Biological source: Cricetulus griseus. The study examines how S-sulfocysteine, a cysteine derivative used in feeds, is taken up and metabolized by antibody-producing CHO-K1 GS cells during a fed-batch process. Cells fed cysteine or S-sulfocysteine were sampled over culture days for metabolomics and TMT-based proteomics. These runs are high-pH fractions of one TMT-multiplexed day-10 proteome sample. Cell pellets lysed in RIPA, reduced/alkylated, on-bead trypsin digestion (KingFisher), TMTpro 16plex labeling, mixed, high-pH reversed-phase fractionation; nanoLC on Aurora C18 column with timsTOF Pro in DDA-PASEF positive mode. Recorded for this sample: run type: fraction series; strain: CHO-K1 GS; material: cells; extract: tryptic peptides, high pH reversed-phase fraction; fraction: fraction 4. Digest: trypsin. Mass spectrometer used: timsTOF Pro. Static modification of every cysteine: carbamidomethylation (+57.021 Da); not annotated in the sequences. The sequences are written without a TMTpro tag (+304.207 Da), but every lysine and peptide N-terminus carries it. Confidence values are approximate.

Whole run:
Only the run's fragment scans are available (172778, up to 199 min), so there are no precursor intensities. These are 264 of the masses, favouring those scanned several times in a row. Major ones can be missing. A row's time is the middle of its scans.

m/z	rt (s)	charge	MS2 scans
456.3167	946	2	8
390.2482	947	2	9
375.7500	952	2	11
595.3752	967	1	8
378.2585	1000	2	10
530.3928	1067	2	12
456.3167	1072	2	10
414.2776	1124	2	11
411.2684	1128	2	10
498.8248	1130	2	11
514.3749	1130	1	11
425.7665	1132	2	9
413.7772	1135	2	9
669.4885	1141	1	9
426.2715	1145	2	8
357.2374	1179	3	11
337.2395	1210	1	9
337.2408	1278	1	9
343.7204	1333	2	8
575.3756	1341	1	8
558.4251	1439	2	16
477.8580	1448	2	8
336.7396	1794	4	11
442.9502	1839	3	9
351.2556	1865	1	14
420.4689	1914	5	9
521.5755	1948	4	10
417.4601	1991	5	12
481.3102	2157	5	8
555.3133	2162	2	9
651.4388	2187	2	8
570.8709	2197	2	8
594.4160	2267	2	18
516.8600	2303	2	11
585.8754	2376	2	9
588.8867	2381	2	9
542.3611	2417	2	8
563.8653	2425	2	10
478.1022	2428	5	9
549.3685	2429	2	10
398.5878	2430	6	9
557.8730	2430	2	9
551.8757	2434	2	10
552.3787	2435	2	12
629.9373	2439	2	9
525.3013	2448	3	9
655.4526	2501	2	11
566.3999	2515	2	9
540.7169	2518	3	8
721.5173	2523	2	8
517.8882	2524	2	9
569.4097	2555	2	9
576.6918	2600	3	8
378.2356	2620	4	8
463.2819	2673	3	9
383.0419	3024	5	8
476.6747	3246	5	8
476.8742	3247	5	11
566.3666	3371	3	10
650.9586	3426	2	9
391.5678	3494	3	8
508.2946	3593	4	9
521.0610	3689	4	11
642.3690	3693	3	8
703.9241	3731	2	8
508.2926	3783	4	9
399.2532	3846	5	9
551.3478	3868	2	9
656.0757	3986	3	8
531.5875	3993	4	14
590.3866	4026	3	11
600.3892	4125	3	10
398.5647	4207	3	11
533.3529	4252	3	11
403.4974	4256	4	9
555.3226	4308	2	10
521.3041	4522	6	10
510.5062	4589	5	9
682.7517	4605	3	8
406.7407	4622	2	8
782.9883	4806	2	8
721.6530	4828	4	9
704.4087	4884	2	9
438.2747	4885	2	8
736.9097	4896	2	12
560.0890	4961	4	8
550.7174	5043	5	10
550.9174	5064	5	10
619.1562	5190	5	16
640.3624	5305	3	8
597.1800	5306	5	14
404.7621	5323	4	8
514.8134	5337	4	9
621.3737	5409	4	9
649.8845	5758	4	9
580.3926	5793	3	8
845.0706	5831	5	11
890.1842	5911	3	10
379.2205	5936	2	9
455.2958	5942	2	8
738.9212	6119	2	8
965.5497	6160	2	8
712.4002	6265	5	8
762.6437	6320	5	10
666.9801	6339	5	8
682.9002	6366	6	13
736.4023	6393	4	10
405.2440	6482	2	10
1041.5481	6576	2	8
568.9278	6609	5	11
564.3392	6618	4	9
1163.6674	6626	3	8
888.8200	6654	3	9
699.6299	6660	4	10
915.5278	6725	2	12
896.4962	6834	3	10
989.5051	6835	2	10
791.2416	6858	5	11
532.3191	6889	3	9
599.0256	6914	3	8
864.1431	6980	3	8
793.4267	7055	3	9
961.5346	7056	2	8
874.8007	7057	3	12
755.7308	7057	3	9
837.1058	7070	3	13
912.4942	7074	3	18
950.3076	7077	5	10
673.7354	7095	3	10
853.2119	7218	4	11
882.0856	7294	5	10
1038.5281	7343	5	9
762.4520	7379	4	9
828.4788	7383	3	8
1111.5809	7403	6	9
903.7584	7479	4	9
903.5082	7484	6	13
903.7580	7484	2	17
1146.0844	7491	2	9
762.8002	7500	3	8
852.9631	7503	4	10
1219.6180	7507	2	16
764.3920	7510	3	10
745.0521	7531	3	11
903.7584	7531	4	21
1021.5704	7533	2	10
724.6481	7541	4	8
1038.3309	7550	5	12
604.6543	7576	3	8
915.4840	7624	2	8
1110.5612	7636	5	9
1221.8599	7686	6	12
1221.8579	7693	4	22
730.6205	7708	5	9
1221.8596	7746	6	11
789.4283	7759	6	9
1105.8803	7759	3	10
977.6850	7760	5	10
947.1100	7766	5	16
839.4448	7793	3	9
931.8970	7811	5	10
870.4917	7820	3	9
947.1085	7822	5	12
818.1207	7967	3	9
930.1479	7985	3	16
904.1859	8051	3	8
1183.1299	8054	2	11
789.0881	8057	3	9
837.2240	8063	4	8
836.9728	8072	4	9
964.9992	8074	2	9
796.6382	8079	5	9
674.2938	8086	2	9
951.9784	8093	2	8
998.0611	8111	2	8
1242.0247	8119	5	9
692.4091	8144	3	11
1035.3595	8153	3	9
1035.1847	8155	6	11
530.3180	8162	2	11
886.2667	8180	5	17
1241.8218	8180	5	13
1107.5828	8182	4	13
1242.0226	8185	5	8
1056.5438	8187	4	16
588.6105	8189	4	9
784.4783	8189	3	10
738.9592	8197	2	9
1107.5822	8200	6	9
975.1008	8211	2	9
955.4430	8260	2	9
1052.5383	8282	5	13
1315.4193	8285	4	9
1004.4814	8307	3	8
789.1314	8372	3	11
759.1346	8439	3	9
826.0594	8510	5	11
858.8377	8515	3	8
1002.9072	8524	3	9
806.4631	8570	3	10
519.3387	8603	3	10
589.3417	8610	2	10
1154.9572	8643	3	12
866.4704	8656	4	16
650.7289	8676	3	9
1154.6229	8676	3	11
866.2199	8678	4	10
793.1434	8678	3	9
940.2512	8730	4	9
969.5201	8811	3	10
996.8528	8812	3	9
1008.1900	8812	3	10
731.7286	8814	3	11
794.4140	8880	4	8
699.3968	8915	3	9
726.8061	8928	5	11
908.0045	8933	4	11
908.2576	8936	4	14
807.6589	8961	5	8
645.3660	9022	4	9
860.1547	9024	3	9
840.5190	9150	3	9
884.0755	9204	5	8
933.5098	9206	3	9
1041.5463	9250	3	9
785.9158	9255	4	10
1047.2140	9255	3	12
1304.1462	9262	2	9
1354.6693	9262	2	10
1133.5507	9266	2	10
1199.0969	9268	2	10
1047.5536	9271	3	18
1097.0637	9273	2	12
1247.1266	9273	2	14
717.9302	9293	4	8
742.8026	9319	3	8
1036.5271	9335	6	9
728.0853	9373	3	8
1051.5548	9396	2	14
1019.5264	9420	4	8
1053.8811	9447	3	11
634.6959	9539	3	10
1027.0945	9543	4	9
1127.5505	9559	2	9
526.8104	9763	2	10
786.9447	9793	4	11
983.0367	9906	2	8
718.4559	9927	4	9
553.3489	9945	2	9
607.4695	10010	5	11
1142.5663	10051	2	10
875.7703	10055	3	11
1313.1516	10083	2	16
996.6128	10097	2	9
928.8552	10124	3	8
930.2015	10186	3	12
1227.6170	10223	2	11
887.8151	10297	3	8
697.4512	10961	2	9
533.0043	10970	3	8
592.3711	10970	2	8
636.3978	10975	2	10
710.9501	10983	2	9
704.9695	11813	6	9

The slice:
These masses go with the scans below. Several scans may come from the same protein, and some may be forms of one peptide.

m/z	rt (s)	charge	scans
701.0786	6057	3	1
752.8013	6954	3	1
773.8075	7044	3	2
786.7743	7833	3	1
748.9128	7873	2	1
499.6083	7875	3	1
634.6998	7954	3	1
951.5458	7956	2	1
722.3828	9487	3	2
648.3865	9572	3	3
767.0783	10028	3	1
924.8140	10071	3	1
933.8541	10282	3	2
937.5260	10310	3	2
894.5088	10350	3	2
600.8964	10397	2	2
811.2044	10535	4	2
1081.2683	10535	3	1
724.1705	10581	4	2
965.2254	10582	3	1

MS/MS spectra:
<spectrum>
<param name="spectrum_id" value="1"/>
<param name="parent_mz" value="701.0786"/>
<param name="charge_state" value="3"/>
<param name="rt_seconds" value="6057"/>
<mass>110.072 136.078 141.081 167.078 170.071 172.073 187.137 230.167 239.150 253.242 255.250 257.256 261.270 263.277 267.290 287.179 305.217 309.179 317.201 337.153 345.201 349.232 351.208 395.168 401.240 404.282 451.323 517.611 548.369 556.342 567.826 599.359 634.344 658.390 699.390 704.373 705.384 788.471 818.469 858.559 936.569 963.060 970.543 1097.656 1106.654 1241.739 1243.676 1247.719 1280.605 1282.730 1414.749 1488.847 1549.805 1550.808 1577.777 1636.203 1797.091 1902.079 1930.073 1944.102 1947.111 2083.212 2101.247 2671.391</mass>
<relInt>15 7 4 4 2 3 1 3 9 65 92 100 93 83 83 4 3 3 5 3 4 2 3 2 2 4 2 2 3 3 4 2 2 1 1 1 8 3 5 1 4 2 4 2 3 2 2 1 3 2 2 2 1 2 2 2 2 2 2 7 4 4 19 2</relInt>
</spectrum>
Fragment assignments: 936.569 is y5, 634.344 is b4, 705.384 is b5 +A, 818.469 is b6 +I, 136.078 is imm(Y), 305.217 is whole tag
Best candidate: SANGAILAYDITKR, probability 0.90
Source protein: Ras-related protein Rab-43 (Rab43, A0A3L7H955)

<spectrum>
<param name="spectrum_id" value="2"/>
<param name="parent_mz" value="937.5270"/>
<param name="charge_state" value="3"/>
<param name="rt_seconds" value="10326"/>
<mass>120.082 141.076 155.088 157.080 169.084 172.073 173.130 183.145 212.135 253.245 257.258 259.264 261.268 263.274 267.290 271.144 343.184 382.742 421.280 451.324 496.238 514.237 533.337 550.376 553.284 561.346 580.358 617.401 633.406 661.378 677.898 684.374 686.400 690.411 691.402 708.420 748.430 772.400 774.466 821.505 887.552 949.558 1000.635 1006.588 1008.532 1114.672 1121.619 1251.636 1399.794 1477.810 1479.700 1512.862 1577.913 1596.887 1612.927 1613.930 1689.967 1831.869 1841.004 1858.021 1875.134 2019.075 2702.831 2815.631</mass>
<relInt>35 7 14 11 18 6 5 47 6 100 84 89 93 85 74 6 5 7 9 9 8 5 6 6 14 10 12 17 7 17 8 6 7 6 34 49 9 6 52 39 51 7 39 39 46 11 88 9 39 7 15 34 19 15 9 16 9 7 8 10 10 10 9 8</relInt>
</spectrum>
Fragment assignments: 451.324 is y1 +K, 580.358 is y2 +E, 708.420 is y3 +Q, 821.505 is y4 +I, 949.558 is y5 +Q, 1006.588 is y6 +G, 1689.967 is y12, 617.401 is b3 +LQA, 1008.532 is b6 +FED, 1121.619 is b7 +I, 690.411 is y3-18, 691.402 is y3-17, 684.374 is internal PLCSIL, 120.082 is imm(F)
Best candidate: LQAFEDIPLCSILGQIQEK, probability 0.99
Source protein: Myb-binding protein 1A isoform X3 (Mybbp1a, A0A9J7GDD4)

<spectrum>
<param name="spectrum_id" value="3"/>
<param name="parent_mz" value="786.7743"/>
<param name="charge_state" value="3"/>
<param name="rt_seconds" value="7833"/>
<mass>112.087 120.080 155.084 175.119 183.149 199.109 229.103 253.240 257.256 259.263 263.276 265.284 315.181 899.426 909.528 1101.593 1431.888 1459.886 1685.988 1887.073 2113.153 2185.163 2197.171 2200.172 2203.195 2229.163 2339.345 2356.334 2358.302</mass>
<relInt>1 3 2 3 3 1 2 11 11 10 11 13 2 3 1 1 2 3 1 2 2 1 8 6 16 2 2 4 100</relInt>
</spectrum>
Fragment assignments: 175.119 is y1 +R, 899.426 is y9, 1459.886 is b11, 1685.988 is b13 +PE, 1887.073 is b16 +SGG, 2113.153 is b18 +PE, 2358.302 is prec, 112.087 is imm(R-17), 120.080 is imm(F)
Best candidate: FTSLRPLLGGIPESGGPEAR, probability 0.90
Source protein: Nurim (Nrm, G3HQQ1)

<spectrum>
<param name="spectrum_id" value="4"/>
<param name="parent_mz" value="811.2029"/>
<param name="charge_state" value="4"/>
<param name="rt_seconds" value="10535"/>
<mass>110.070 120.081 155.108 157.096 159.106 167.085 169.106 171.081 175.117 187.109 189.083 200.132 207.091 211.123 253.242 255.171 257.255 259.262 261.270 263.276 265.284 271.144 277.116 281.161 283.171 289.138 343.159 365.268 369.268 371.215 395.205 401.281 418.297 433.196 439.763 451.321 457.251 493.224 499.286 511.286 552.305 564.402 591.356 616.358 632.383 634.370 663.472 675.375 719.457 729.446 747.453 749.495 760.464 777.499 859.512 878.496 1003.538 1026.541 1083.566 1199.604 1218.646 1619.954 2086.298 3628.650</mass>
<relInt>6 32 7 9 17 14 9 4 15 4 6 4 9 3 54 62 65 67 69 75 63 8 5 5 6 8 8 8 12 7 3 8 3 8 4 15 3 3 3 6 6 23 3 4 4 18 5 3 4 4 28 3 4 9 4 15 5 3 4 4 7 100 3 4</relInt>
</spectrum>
Fragment assignments: 451.321 is y1 +K, 564.402 is y2 +L, 663.472 is y3 +V, 418.297 is b1 +L, 634.370 is b3 +ES, 747.453 is b4 +L, 878.496 is b5 +M, 616.358 is b3-18, 729.446 is b4-18, 719.457 is a4, 120.081 is imm(F)
Best candidate: LESLMGSVDLFSEENIPSLVNVLK, probability 0.90
Source protein: Myb-binding protein 1A isoform X3 (Mybbp1a, A0A9J7GDD4)

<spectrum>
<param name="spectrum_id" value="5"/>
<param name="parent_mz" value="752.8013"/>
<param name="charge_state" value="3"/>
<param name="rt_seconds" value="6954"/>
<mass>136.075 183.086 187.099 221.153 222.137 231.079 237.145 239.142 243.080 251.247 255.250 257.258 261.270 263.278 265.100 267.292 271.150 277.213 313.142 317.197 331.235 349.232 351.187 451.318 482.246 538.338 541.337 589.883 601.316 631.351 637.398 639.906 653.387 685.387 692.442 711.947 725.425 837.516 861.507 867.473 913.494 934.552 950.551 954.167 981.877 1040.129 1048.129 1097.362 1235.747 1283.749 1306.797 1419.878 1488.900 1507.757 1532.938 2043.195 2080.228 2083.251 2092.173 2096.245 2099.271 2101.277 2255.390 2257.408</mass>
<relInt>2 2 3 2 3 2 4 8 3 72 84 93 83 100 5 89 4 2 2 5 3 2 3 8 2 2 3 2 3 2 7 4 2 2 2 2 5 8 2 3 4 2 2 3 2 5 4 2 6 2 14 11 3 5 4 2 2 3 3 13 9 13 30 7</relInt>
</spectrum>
Fragment assignments: 451.318 is y1 +K, 637.398 is y2 +W, 837.516 is y4 +LS, 1235.747 is b6, 1306.797 is b7 +A, 1419.878 is b8 +L, 1532.938 is b9 +L
Best candidate: KVVENGALLSWK, probability 0.90
Source protein: Dystroglycan 1 (Dag1, A0A9J7K4Y0)

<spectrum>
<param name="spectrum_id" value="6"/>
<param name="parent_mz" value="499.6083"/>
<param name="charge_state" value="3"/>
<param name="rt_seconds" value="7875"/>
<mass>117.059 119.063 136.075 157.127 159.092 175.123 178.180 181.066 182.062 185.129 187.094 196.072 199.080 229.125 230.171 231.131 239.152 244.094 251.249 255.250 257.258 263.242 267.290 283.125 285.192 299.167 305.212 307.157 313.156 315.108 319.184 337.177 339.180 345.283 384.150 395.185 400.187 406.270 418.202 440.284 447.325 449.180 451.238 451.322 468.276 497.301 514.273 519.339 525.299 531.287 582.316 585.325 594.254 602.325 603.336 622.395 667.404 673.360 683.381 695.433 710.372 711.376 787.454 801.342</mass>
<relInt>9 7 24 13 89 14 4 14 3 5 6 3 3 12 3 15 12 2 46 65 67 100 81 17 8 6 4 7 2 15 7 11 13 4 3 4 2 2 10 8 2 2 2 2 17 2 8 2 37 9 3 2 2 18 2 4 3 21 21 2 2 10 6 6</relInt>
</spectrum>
Fragment assignments: 418.202 is y3 +QDR, 531.287 is y4 +L, 602.325 is y5 +A, 673.360 is y6 +A, 468.276 is b1 +Y, 525.299 is b2 +G, 711.376 is b3 +W, 440.284 is a1, 497.301 is a2, 683.381 is a3, 136.075 is imm(Y), 159.092 is imm(W), 305.212 is whole tag
Best candidate: YGWLAALQDR, probability 0.99
Source protein: Nurim (Nrm, G3HQQ1)

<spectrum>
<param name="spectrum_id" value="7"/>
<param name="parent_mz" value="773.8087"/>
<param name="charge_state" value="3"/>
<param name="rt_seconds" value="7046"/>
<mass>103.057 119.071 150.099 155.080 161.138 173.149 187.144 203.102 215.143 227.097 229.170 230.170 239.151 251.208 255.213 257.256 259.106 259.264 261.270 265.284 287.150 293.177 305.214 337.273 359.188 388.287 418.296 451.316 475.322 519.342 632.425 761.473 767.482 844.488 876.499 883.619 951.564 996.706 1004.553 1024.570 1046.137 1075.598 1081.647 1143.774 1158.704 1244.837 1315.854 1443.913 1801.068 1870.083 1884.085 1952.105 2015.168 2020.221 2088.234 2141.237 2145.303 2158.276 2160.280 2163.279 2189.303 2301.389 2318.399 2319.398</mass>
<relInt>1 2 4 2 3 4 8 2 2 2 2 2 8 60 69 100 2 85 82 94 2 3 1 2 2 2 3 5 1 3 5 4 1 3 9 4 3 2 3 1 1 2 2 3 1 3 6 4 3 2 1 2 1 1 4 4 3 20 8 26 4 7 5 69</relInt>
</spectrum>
Fragment assignments: 451.316 is y1 +K, 883.619 is y2 +K, 996.706 is y3 +I, 1143.774 is y4 +F, 1244.837 is y5 +T, 1315.854 is y6 +A, 1443.913 is y7 +Q, 844.488 is y9^2+ +ED, 1801.068 is y10 +L, 951.564 is y11^2+ +T, 418.296 is b1 +L, 519.342 is b2 +T, 632.425 is b3 +L, 761.473 is b4 +E, 876.499 is b5 +D, 1004.553 is b6 +Q, 1075.598 is b7 +A, 1884.085 is y11-18, 2319.398 is prec, 305.214 is whole tag
Best candidate: LTLEDQATFIKK, probability 0.90
Source protein: Dystroglycan 1 (Dag1, A0A9J7K4Y0)

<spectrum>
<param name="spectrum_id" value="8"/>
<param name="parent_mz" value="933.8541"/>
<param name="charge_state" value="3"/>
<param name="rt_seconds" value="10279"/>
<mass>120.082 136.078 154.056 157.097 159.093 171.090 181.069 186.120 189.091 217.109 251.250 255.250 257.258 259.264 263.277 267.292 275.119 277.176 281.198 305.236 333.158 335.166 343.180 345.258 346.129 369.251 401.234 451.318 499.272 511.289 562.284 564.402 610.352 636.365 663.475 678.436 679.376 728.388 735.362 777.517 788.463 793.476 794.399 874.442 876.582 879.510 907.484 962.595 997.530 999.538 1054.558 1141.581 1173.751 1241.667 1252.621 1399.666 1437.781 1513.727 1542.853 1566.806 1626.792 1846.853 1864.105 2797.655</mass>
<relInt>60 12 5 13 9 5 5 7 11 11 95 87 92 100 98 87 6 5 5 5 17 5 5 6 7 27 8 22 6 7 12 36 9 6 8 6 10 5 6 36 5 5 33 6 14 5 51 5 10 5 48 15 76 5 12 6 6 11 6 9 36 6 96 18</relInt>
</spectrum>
Compared with scan 4, this peptide measures about 442.24 Da lighter. The peaks in common include scan 4's y1, y2 and y3.
Fragment assignments: 451.318 is y1 +K, 564.402 is y2 +L, 663.475 is y3 +V, 777.517 is y4 +N, 876.582 is y5 +V, 1173.751 is y8 +PSL, 679.376 is b4, 794.399 is b5 +D, 907.484 is b6 +L, 1054.558 is b7 +F, 1141.581 is b8 +S, 1399.666 is b10 +EE, 1513.727 is b11 +N, 1626.792 is b12 +I, 1252.621 is b9-18, 511.289 is internal PSLVN, 610.352 is internal PSLVNV, 120.082 is imm(F)
Best candidate: MGSVDLFSEENIPSLVNVLK, probability 0.99
Source protein: Myb-binding protein 1A isoform X3 (Mybbp1a, A0A9J7GDD4)

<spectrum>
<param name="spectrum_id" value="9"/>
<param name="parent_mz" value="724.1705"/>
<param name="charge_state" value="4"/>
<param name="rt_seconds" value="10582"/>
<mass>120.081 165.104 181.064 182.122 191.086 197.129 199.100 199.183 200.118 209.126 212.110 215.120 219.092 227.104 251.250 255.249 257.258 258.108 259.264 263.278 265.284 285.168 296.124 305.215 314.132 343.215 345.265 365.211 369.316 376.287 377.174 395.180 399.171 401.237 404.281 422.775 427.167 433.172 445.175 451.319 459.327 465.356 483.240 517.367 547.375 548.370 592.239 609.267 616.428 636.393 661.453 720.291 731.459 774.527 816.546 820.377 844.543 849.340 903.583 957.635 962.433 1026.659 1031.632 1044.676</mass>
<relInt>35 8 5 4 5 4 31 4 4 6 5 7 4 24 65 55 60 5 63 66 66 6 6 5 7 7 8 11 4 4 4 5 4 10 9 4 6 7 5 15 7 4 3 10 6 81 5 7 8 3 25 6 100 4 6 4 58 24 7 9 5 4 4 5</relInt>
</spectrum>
Fragment assignments: 451.319 is y1 +K, 548.370 is y2 +P, 661.453 is y3 +L, 774.527 is y4 +I, 903.583 is y5 +E, 1031.632 is y6 +Q, 404.281 is b1 +V, 517.367 is b2 +L, 616.428 is b3 +V, 731.459 is b4 +D, 844.543 is b5 +I, 957.635 is b6 +L, 1044.676 is b7 +S, 1026.659 is b7-18, 376.287 is a1, 816.546 is a5, 296.124 is internal PES-18, 314.132 is internal PES, 445.175 is internal PESM, 592.239 is internal PESMF, 120.081 is imm(F), 305.215 is whole tag
Best candidate: VLVDILSQVPESMFQEILPK, probability 0.99
Source protein: Myb-binding protein 1A isoform X3 (Mybbp1a, A0A9J7GDD4)

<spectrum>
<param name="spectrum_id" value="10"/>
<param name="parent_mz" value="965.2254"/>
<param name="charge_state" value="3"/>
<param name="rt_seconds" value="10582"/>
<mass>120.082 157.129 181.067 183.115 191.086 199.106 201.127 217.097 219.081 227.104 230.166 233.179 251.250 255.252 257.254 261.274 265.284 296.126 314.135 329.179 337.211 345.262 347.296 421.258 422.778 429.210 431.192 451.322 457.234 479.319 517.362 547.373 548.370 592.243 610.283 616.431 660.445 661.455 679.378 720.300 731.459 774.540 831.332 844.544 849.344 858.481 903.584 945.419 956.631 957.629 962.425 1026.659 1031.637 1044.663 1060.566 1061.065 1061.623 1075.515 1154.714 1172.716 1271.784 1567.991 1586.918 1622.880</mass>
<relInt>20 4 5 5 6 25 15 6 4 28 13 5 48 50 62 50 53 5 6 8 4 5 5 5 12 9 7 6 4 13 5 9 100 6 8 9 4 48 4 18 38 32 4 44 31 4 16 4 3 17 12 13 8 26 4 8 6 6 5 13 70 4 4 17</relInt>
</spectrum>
Same neutral mass as scan 9, at another charge and at about the same time. The peaks in common include scan 9's b6, b7, y1, y2, y3, y4, y5 and y6.
Fragment assignments: 451.322 is y1 +K, 548.370 is y2 +P, 661.455 is y3 +L, 774.540 is y4 +I, 903.584 is y5 +E, 1031.637 is y6 +Q, 1622.880 is y11, 517.362 is b2 +VL, 616.431 is b3 +V, 731.459 is b4 +D, 844.544 is b5 +I, 957.629 is b6 +L, 1044.663 is b7 +S, 1172.716 is b8 +Q, 1271.784 is b9 +V, 1026.659 is b7-18, 1154.714 is b8-18, 191.086 is internal SM-28, 199.106 is internal PE-28, 219.081 is internal SM, 227.104 is internal PE, 296.126 is internal PES-18, 314.135 is internal PES, 329.179 is internal LSQ, 592.243 is internal PESMF, 720.300 is internal PESMFQ, 120.082 is imm(F)
Best candidate: VLVDILSQVPESMFQEILPK, probability 0.99
Source protein: Myb-binding protein 1A isoform X3 (Mybbp1a, A0A9J7GDD4)

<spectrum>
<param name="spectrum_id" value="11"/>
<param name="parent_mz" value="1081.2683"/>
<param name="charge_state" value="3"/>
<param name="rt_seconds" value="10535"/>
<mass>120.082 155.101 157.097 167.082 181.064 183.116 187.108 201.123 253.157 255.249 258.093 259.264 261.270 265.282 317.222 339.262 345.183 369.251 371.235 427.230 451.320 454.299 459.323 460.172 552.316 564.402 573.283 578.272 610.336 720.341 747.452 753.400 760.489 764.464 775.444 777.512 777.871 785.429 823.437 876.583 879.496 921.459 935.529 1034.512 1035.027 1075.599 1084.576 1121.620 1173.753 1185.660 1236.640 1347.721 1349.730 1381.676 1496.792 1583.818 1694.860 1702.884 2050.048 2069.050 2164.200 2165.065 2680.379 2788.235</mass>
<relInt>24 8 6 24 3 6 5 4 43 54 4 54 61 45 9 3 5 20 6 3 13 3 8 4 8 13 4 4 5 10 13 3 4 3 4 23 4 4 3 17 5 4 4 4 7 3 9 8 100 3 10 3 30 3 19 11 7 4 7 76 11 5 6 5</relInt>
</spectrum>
Same neutral mass as scan 4, at another charge and at about the same time. Shared peaks include scan 4's b4, y1 and y2.
Fragment assignments: 451.320 is y1 +K, 564.402 is y2 +L, 777.512 is y4 +NV, 876.583 is y5 +V, 1173.753 is y8 +PSL, 747.452 is b4, 935.529 is b6 +MG, 1121.620 is b8 +SV, 1236.640 is b9 +D, 1349.730 is b10 +L, 1496.792 is b11 +F, 1583.818 is b12 +S, 2069.050 is b16, 760.489 is y4-17, 1694.860 is b13-18, 1075.599 is prec-17^3+, 187.108 is internal SV, 201.123 is internal SL, 120.082 is imm(F)
Best candidate: LESLMGSVDLFSEENIPSLVNVLK, probability 0.99
Source protein: Myb-binding protein 1A isoform X3 (Mybbp1a, A0A9J7GDD4)

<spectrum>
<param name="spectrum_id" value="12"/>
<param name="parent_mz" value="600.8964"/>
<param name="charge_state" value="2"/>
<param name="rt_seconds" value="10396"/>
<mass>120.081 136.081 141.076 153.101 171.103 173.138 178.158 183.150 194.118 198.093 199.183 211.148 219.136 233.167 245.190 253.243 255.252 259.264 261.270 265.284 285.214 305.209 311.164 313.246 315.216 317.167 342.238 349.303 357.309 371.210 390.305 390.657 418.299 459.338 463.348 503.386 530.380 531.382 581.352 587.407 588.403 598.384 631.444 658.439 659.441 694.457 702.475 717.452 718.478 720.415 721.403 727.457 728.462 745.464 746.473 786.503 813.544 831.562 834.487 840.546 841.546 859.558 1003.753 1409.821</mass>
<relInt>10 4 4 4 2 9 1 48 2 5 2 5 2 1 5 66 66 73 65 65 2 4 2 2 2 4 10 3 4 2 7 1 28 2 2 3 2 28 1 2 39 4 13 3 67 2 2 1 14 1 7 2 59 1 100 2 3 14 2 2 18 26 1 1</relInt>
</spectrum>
Fragment assignments: 342.238 is y3 +PLL, 418.299 is b1 +L, 531.382 is b2 +L, 588.403 is b3 +G, 659.441 is b4 +A, 746.473 is b5 +S, 859.558 is b6 +L, 728.462 is b5-18, 841.546 is b6-18, 390.305 is a1, 503.386 is a2, 631.444 is a4, 718.478 is a5, 831.562 is a6
Best candidate: LLGASLPLL, probability 0.99
Source protein: Myb-binding protein 1A isoform X3 (Mybbp1a, A0A9J7GDD4)

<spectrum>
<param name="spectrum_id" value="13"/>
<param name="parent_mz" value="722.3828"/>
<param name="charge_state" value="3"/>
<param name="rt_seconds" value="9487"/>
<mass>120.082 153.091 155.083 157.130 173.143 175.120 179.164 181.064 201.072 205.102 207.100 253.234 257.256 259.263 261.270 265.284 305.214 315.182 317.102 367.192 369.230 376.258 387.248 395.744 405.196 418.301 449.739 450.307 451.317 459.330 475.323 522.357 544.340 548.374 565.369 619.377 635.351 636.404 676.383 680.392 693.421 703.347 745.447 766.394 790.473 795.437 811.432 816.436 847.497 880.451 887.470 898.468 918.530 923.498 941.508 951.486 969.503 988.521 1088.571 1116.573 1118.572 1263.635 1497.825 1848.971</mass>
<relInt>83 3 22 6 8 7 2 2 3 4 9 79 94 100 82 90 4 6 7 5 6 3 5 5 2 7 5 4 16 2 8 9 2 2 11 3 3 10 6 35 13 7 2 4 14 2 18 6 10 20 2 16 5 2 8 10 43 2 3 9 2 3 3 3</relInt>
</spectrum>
Fragment assignments: 451.317 is y1 +K, 522.357 is y2 +A, 636.404 is y3 +N, 693.421 is y4 +G, 790.473 is y5 +P, 395.744 is y5^2+, 847.497 is y6 +G, 918.530 is y7 +A, 418.301 is b1 +L, 565.369 is b2 +F, 680.392 is b3 +D, 811.432 is b4 +M, 898.468 is b5 +S, 969.503 is b6 +A, 1116.573 is b7 +F, 619.377 is y3-17, 880.451 is b5-18, 951.486 is b6-18, 941.508 is a6, 1088.571 is a7, 120.082 is imm(F), 305.214 is whole tag
Best candidate: LFDMSAFMAGPGNAK, probability 0.99
Source protein: Dystroglycan 1 (Dag1, A0A9J7K4Y0)

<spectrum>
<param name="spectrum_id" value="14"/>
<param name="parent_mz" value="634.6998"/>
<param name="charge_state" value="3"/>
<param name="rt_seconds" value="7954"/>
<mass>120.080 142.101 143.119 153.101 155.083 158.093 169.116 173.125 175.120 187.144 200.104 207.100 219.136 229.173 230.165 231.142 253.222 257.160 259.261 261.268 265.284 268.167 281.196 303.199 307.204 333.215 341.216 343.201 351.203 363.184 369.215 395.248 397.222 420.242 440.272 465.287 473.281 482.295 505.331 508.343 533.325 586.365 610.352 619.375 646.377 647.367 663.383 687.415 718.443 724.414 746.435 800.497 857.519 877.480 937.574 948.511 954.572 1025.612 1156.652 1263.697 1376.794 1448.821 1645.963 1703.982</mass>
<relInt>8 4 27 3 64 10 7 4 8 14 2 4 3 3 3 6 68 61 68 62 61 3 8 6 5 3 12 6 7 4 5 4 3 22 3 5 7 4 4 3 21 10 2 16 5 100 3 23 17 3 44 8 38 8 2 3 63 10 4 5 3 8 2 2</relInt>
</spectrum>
Fragment assignments: 175.120 is y1 +R, 473.281 is y4 +QAV, 586.365 is y5 +I, 687.415 is y6 +T, 800.497 is y7 +L, 857.519 is y8 +G, 954.572 is y9 +P, 1025.612 is y10 +A, 1156.652 is y11 +M, 420.242 is b1 +D, 533.325 is b2 +L, 647.367 is b3 +N, 746.435 is b4 +V, 877.480 is b5 +M, 948.511 is b6 +A, 158.093 is y1-17, 257.160 is y2-17, 505.331 is a2, 619.375 is a3, 718.443 is a4, 155.083 is internal PG, 200.104 is internal QA, 268.167 is internal PGL, 369.215 is internal PGLT, 482.295 is internal PGLTI, 610.352 is internal PGLTIQ
Best candidate: DLNVMAPGLTIQAVR, probability 0.99
Source protein: Erlin (Erlin1, A0A8C2MHP9)

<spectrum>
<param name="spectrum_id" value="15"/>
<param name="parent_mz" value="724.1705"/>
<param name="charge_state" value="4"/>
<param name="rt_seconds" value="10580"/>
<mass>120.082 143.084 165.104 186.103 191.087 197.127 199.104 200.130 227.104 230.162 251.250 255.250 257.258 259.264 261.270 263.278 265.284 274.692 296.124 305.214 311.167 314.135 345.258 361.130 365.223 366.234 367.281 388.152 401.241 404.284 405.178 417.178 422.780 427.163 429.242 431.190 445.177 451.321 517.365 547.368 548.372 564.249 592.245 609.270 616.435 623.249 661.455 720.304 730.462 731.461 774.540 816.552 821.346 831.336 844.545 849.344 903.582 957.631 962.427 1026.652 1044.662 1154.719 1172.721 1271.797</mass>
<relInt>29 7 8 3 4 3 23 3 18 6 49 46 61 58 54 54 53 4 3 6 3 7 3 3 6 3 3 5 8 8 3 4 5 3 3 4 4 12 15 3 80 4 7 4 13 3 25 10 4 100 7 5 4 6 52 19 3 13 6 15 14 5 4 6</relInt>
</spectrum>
The same precursor as scan 9 and at about the same time. Recurring here: that scan's b5, b6, b7, y1, y2, y3, y4 and y5.
Fragment assignments: 451.321 is y1 +K, 548.372 is y2 +P, 274.692 is y2^2+, 661.455 is y3 +L, 774.540 is y4 +I, 903.582 is y5 +E, 404.284 is b1 +V, 517.365 is b2 +L, 616.435 is b3 +V, 731.461 is b4 +D, 844.545 is b5 +I, 957.631 is b6 +L, 1044.662 is b7 +S, 1172.721 is b8 +Q, 1271.797 is b9 +V, 1026.652 is b7-18, 1154.719 is b8-18, 816.552 is a5, 197.127 is internal VP, 227.104 is internal PE, 296.124 is internal PES-18, 314.135 is internal PES, 405.178 is internal FQE, 445.177 is internal PESM, 592.245 is internal PESMF, 720.304 is internal PESMFQ, 120.082 is imm(F), 305.214 is whole tag
Best candidate: VLVDILSQVPESMFQEILPK, probability 0.99
Source protein: Myb-binding protein 1A isoform X3 (Mybbp1a, A0A9J7GDD4)

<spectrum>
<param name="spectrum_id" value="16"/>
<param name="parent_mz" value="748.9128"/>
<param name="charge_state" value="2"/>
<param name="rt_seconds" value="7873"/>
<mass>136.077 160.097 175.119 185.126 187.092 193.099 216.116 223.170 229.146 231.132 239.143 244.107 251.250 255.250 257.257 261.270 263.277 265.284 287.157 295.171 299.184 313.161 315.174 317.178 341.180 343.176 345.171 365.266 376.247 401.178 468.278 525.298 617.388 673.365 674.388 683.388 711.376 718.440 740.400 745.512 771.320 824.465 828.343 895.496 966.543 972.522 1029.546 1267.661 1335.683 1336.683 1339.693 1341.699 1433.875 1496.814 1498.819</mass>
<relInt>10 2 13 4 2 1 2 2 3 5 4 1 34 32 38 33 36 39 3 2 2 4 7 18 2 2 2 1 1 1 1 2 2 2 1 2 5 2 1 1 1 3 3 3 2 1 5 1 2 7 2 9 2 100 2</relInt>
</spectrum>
Same neutral mass as scan 6, at another charge and at about the same time. Shared peaks include that scan's b1, b2, b3 and y6.
Fragment assignments: 175.119 is y1 +R, 673.365 is y6, 972.522 is y8 +WL, 1029.546 is y9 +G, 468.278 is b1 +Y, 525.298 is b2 +G, 711.376 is b3 +W, 824.465 is b4 +L, 895.496 is b5 +A, 966.543 is b6 +A, 401.178 is y3-17, 683.388 is a3, 740.400 is prec-17^2+, 1496.814 is prec, 136.077 is imm(Y)
Best candidate: YGWLAALQDR, probability 0.90
Source protein: Nurim (Nrm, G3HQQ1)

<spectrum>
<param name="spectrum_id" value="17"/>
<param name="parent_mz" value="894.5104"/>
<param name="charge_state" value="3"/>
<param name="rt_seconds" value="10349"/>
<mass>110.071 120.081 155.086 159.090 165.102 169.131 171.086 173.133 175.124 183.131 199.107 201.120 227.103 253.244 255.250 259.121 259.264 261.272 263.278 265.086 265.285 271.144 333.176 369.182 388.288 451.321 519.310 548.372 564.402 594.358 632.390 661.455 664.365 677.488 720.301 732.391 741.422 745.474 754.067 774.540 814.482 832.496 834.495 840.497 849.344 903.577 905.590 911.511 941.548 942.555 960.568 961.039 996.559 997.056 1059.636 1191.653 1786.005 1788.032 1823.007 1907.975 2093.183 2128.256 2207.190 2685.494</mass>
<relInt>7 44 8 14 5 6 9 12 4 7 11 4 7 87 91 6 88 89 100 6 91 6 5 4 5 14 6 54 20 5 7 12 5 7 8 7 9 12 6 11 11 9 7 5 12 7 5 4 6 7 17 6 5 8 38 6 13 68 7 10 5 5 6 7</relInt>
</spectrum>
Compared with scan 9, the neutral mass is about 212.14 Da lighter. The peaks in common include that scan's y1, y2, y3, y4 and y5. Shifted by that mass: that scan's b4 to 519.310 (b2 here), b5 to 632.390 (b3 here), b6 to 745.474 (b4 here).
Fragment assignments: 451.321 is y1 +K, 548.372 is y2 +P, 661.455 is y3 +L, 774.540 is y4 +I, 903.577 is y5 +E, 519.310 is b2 +VD, 632.390 is b3 +I, 745.474 is b4 +L, 960.568 is b6 +SQ, 1059.636 is b7 +V, 1907.975 is b14, 942.555 is b6-18, 720.301 is internal PESMFQ, 120.081 is imm(F)
Best candidate: VDILSQVPESMFQEILPK, probability 0.99
Source protein: Myb-binding protein 1A isoform X3 (Mybbp1a, A0A9J7GDD4)

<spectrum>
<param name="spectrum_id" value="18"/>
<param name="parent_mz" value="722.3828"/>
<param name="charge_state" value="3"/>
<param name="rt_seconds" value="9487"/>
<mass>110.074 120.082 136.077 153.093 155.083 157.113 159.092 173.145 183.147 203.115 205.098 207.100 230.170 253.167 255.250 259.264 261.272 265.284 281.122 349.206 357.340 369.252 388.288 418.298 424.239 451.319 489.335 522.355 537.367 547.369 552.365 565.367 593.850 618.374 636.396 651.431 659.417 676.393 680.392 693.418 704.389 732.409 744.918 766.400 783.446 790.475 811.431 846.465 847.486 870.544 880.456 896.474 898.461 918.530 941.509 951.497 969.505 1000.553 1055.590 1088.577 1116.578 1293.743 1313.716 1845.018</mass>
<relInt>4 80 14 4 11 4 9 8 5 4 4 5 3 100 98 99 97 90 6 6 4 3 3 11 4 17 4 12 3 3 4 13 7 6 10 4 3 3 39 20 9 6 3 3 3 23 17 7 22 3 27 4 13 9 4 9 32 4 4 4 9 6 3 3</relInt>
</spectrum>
The same precursor as scan 13 and at about the same time. Shared peaks include scan 13's b7, y1, y2, y3, y4, y5, y6 and y7.
Fragment assignments: 451.319 is y1 +K, 522.355 is y2 +A, 636.396 is y3 +N, 693.418 is y4 +G, 790.475 is y5 +P, 847.486 is y6 +G, 918.530 is y7 +A, 418.298 is b1 +L, 565.367 is b2 +F, 680.392 is b3 +D, 811.431 is b4 +M, 898.461 is b5 +S, 969.505 is b6 +A, 1116.578 is b7 +F, 253.167 is y2-17^2+, 676.393 is y4-17, 880.456 is b5-18, 951.497 is b6-18, 537.367 is a2, 941.509 is a6, 1088.577 is a7, 155.083 is internal GP, 120.082 is imm(F)
Best candidate: LFDMSAFMAGPGNAK, probability 0.99
Source protein: Dystroglycan 1 (Dag1, A0A9J7K4Y0)

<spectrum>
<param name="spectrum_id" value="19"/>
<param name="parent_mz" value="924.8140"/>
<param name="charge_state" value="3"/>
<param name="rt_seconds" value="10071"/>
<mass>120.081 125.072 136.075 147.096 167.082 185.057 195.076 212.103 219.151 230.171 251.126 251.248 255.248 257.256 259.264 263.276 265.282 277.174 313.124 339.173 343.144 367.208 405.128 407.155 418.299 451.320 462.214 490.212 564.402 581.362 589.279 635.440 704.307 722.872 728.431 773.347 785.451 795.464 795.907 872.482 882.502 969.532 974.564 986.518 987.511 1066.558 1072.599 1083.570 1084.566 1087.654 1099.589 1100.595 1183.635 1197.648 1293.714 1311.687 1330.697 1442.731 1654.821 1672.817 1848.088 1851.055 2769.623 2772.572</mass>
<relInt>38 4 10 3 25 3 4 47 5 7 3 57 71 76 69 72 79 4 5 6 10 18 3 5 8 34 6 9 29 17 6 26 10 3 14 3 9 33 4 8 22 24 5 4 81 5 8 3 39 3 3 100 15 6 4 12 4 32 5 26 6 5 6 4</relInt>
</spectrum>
Fragment assignments: 451.320 is y1 +K, 564.402 is y2 +L, 635.440 is y3 +A, 795.464 is y4 +C, 882.502 is y5 +S, 969.532 is y6 +S, 1084.566 is y7 +D, 1183.635 is y8 +V, 1330.697 is y9 +F, 418.299 is b1 +I, 581.362 is b2 +Y, 728.431 is b3 +F, 785.451 is b4 +G, 872.482 is b5 +S, 987.511 is b6 +D, 1100.595 is b7 +I, 1197.648 is b8 +P, 1311.687 is b9 +N, 1442.731 is b10 +M, 1066.558 is y7-18, 1654.821 is y12-18, 1072.599 is a7, 212.103 is internal PN, 343.144 is internal PNM, 407.155 is internal FGSD, 490.212 is internal PNMF, 589.279 is internal PNMFV, 704.307 is internal PNMFVD, 120.081 is imm(F), 136.075 is imm(Y)
Best candidate: IYFGSDIPNMFVDSSCALK, probability 0.99
Source protein: Erlin (Erlin1, A0A8C2MHP9)

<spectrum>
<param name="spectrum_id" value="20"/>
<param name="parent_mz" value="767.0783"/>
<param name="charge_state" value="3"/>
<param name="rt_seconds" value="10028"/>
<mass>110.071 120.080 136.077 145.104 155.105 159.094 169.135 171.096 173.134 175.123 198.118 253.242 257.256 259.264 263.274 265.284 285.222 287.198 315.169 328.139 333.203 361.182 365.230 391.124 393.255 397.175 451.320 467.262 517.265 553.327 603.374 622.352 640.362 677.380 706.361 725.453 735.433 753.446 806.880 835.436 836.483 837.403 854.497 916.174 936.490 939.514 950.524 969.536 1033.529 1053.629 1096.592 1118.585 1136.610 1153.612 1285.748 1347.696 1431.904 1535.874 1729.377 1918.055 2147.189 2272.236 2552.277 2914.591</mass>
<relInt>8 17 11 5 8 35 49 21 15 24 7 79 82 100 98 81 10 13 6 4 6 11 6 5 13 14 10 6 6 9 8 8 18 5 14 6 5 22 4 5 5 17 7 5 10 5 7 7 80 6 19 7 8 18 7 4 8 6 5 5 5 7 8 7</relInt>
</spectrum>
Fragment assignments: 706.361 is y5, 837.403 is y6 +M, 1033.529 is y8 +PV, 517.265 is y8^2+, 553.327 is b2 +FT, 640.362 is b3 +S, 753.446 is b4 +I, 854.497 is b5 +T, 1096.592 is b7 +NQ, 1153.612 is b8 +G, 622.352 is b3-18, 735.433 is b4-18, 836.483 is b5-18, 950.524 is b6-18, 725.453 is a4, 120.080 is imm(F), 159.094 is imm(W)
Best candidate: FTSITNQGLPVMPTFWR, probability 0.99
Source protein: Myb-binding protein 1A isoform X3 (Mybbp1a, A0A9J7GDD4)

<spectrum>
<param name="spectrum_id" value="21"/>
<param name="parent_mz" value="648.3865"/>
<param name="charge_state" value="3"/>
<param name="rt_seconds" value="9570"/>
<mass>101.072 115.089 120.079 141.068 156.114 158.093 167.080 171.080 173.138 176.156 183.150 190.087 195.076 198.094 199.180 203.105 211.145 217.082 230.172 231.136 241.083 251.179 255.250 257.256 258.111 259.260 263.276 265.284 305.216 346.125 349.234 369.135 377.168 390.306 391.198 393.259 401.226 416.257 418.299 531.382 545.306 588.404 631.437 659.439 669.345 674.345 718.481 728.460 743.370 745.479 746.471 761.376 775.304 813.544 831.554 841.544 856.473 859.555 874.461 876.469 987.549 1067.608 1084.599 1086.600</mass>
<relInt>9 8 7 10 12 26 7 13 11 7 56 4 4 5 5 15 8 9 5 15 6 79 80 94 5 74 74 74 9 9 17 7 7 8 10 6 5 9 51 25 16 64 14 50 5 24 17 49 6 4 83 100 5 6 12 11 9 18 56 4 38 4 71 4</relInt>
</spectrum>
Against scan 12, this peptide measures about 742.36 Da heavier. Shared peaks include scan 12's b1, b2, b3, b4, b5 and b6. Moved by the same mass: scan 12's y3 to 1084.599 (y9 here).
Fragment assignments: 416.257 is y3 +QLR, 545.306 is y4 +E, 674.345 is y5 +E, 761.376 is y6 +S, 874.461 is y7 +L, 987.549 is y8 +L, 1084.599 is y9 +P, 418.299 is b1 +L, 531.382 is b2 +L, 588.404 is b3 +G, 659.439 is b4 +A, 746.471 is b5 +S, 859.555 is b6 +L, 158.093 is y1-17, 743.370 is y6-18, 728.460 is b5-18, 841.544 is b6-18, 390.306 is a1, 718.481 is a5, 183.150 is internal LP-28, 211.145 is internal LP, 217.082 is internal SE, 346.125 is internal SEE, 669.345 is internal PLLSEE, 101.072 is imm(Q), 305.216 is whole tag
Best candidate: LLGASLPLLSEEQLR, probability 0.99
Source protein: Myb-binding protein 1A isoform X3 (Mybbp1a, A0A9J7GDD4)

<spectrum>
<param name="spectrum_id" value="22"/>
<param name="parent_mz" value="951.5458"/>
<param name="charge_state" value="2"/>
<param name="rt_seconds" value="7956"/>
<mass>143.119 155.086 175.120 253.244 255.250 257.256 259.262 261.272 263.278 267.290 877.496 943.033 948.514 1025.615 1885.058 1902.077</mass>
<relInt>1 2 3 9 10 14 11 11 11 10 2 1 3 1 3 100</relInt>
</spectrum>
Same neutral mass as scan 14, at another charge and at about the same time. The peaks in common include scan 14's b6, y1 and y10.
Fragment assignments: 175.120 is y1 +R, 1025.615 is y10, 948.514 is b6, 943.033 is prec-17^2+, 1902.077 is prec
Best candidate: DLNVMAPGLTIQAVR, probability 0.60 / something unlisted, probability 0.40
Source protein: Erlin (Erlin1, A0A8C2MHP9), if the peptide is right

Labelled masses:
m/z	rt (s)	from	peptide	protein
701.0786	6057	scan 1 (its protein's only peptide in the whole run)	SANGAILAYDITKR	Rab43 (rests on one peptide)
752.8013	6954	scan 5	KVVENGALLSWK	Dag1
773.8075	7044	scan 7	LTLEDQATFIKK	Dag1
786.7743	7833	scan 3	FTSLRPLLGGIPESGGPEAR	Nrm
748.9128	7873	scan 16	YGWLAALQDR	Nrm
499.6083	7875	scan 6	YGWLAALQDR	Nrm
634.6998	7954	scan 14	DLNVMAPGLTIQAVR	Erlin1
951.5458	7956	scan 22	DLNVMAPGLTIQAVR (uncertain)	Erlin1, if the peptide is right
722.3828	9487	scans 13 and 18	LFDMSAFMAGPGNAK	Dag1
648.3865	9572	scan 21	LLGASLPLLSEEQLR	Mybbp1a
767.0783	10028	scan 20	FTSITNQGLPVMPTFWR	Mybbp1a
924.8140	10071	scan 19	IYFGSDIPNMFVDSSCALK	Erlin1
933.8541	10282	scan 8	MGSVDLFSEENIPSLVNVLK	Mybbp1a
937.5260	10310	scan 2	LQAFEDIPLCSILGQIQEK	Mybbp1a
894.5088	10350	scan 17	VDILSQVPESMFQEILPK	Mybbp1a
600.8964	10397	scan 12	LLGASLPLL	Mybbp1a
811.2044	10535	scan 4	LESLMGSVDLFSEENIPSLVNVLK	Mybbp1a
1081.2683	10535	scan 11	LESLMGSVDLFSEENIPSLVNVLK	Mybbp1a
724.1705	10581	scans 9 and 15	VLVDILSQVPESMFQEILPK	Mybbp1a
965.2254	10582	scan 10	VLVDILSQVPESMFQEILPK	Mybbp1a

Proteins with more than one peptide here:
- Scans 2, 4, 8, 9, 10, 11, 12, 15, 17, 20 and 21: 8 peptides of Myb-binding protein 1A isoform X3 (Mybbp1a, A0A9J7GDD4). These scans cover residues 98-116, 178-197, 228-251, 307-321 and 376-392 of its 1347 residues.
- Scans 3, 6 and 16: 2 peptides of Nurim (Nrm, G3HQQ1). These scans cover residues 28-57 of its 262 residues.
- Scans 5, 7, 13 and 18: 3 peptides of Dystroglycan 1 (Dag1, A0A9J7K4Y0). These scans cover residues 235-261 and 783-794 of its 895 residues.
- Scans 14 and 19: 2 peptides of Erlin (Erlin1, A0A8C2MHP9). These scans cover residues 157-171 and 297-315 of its 348 residues. Scan 22 may belong here too.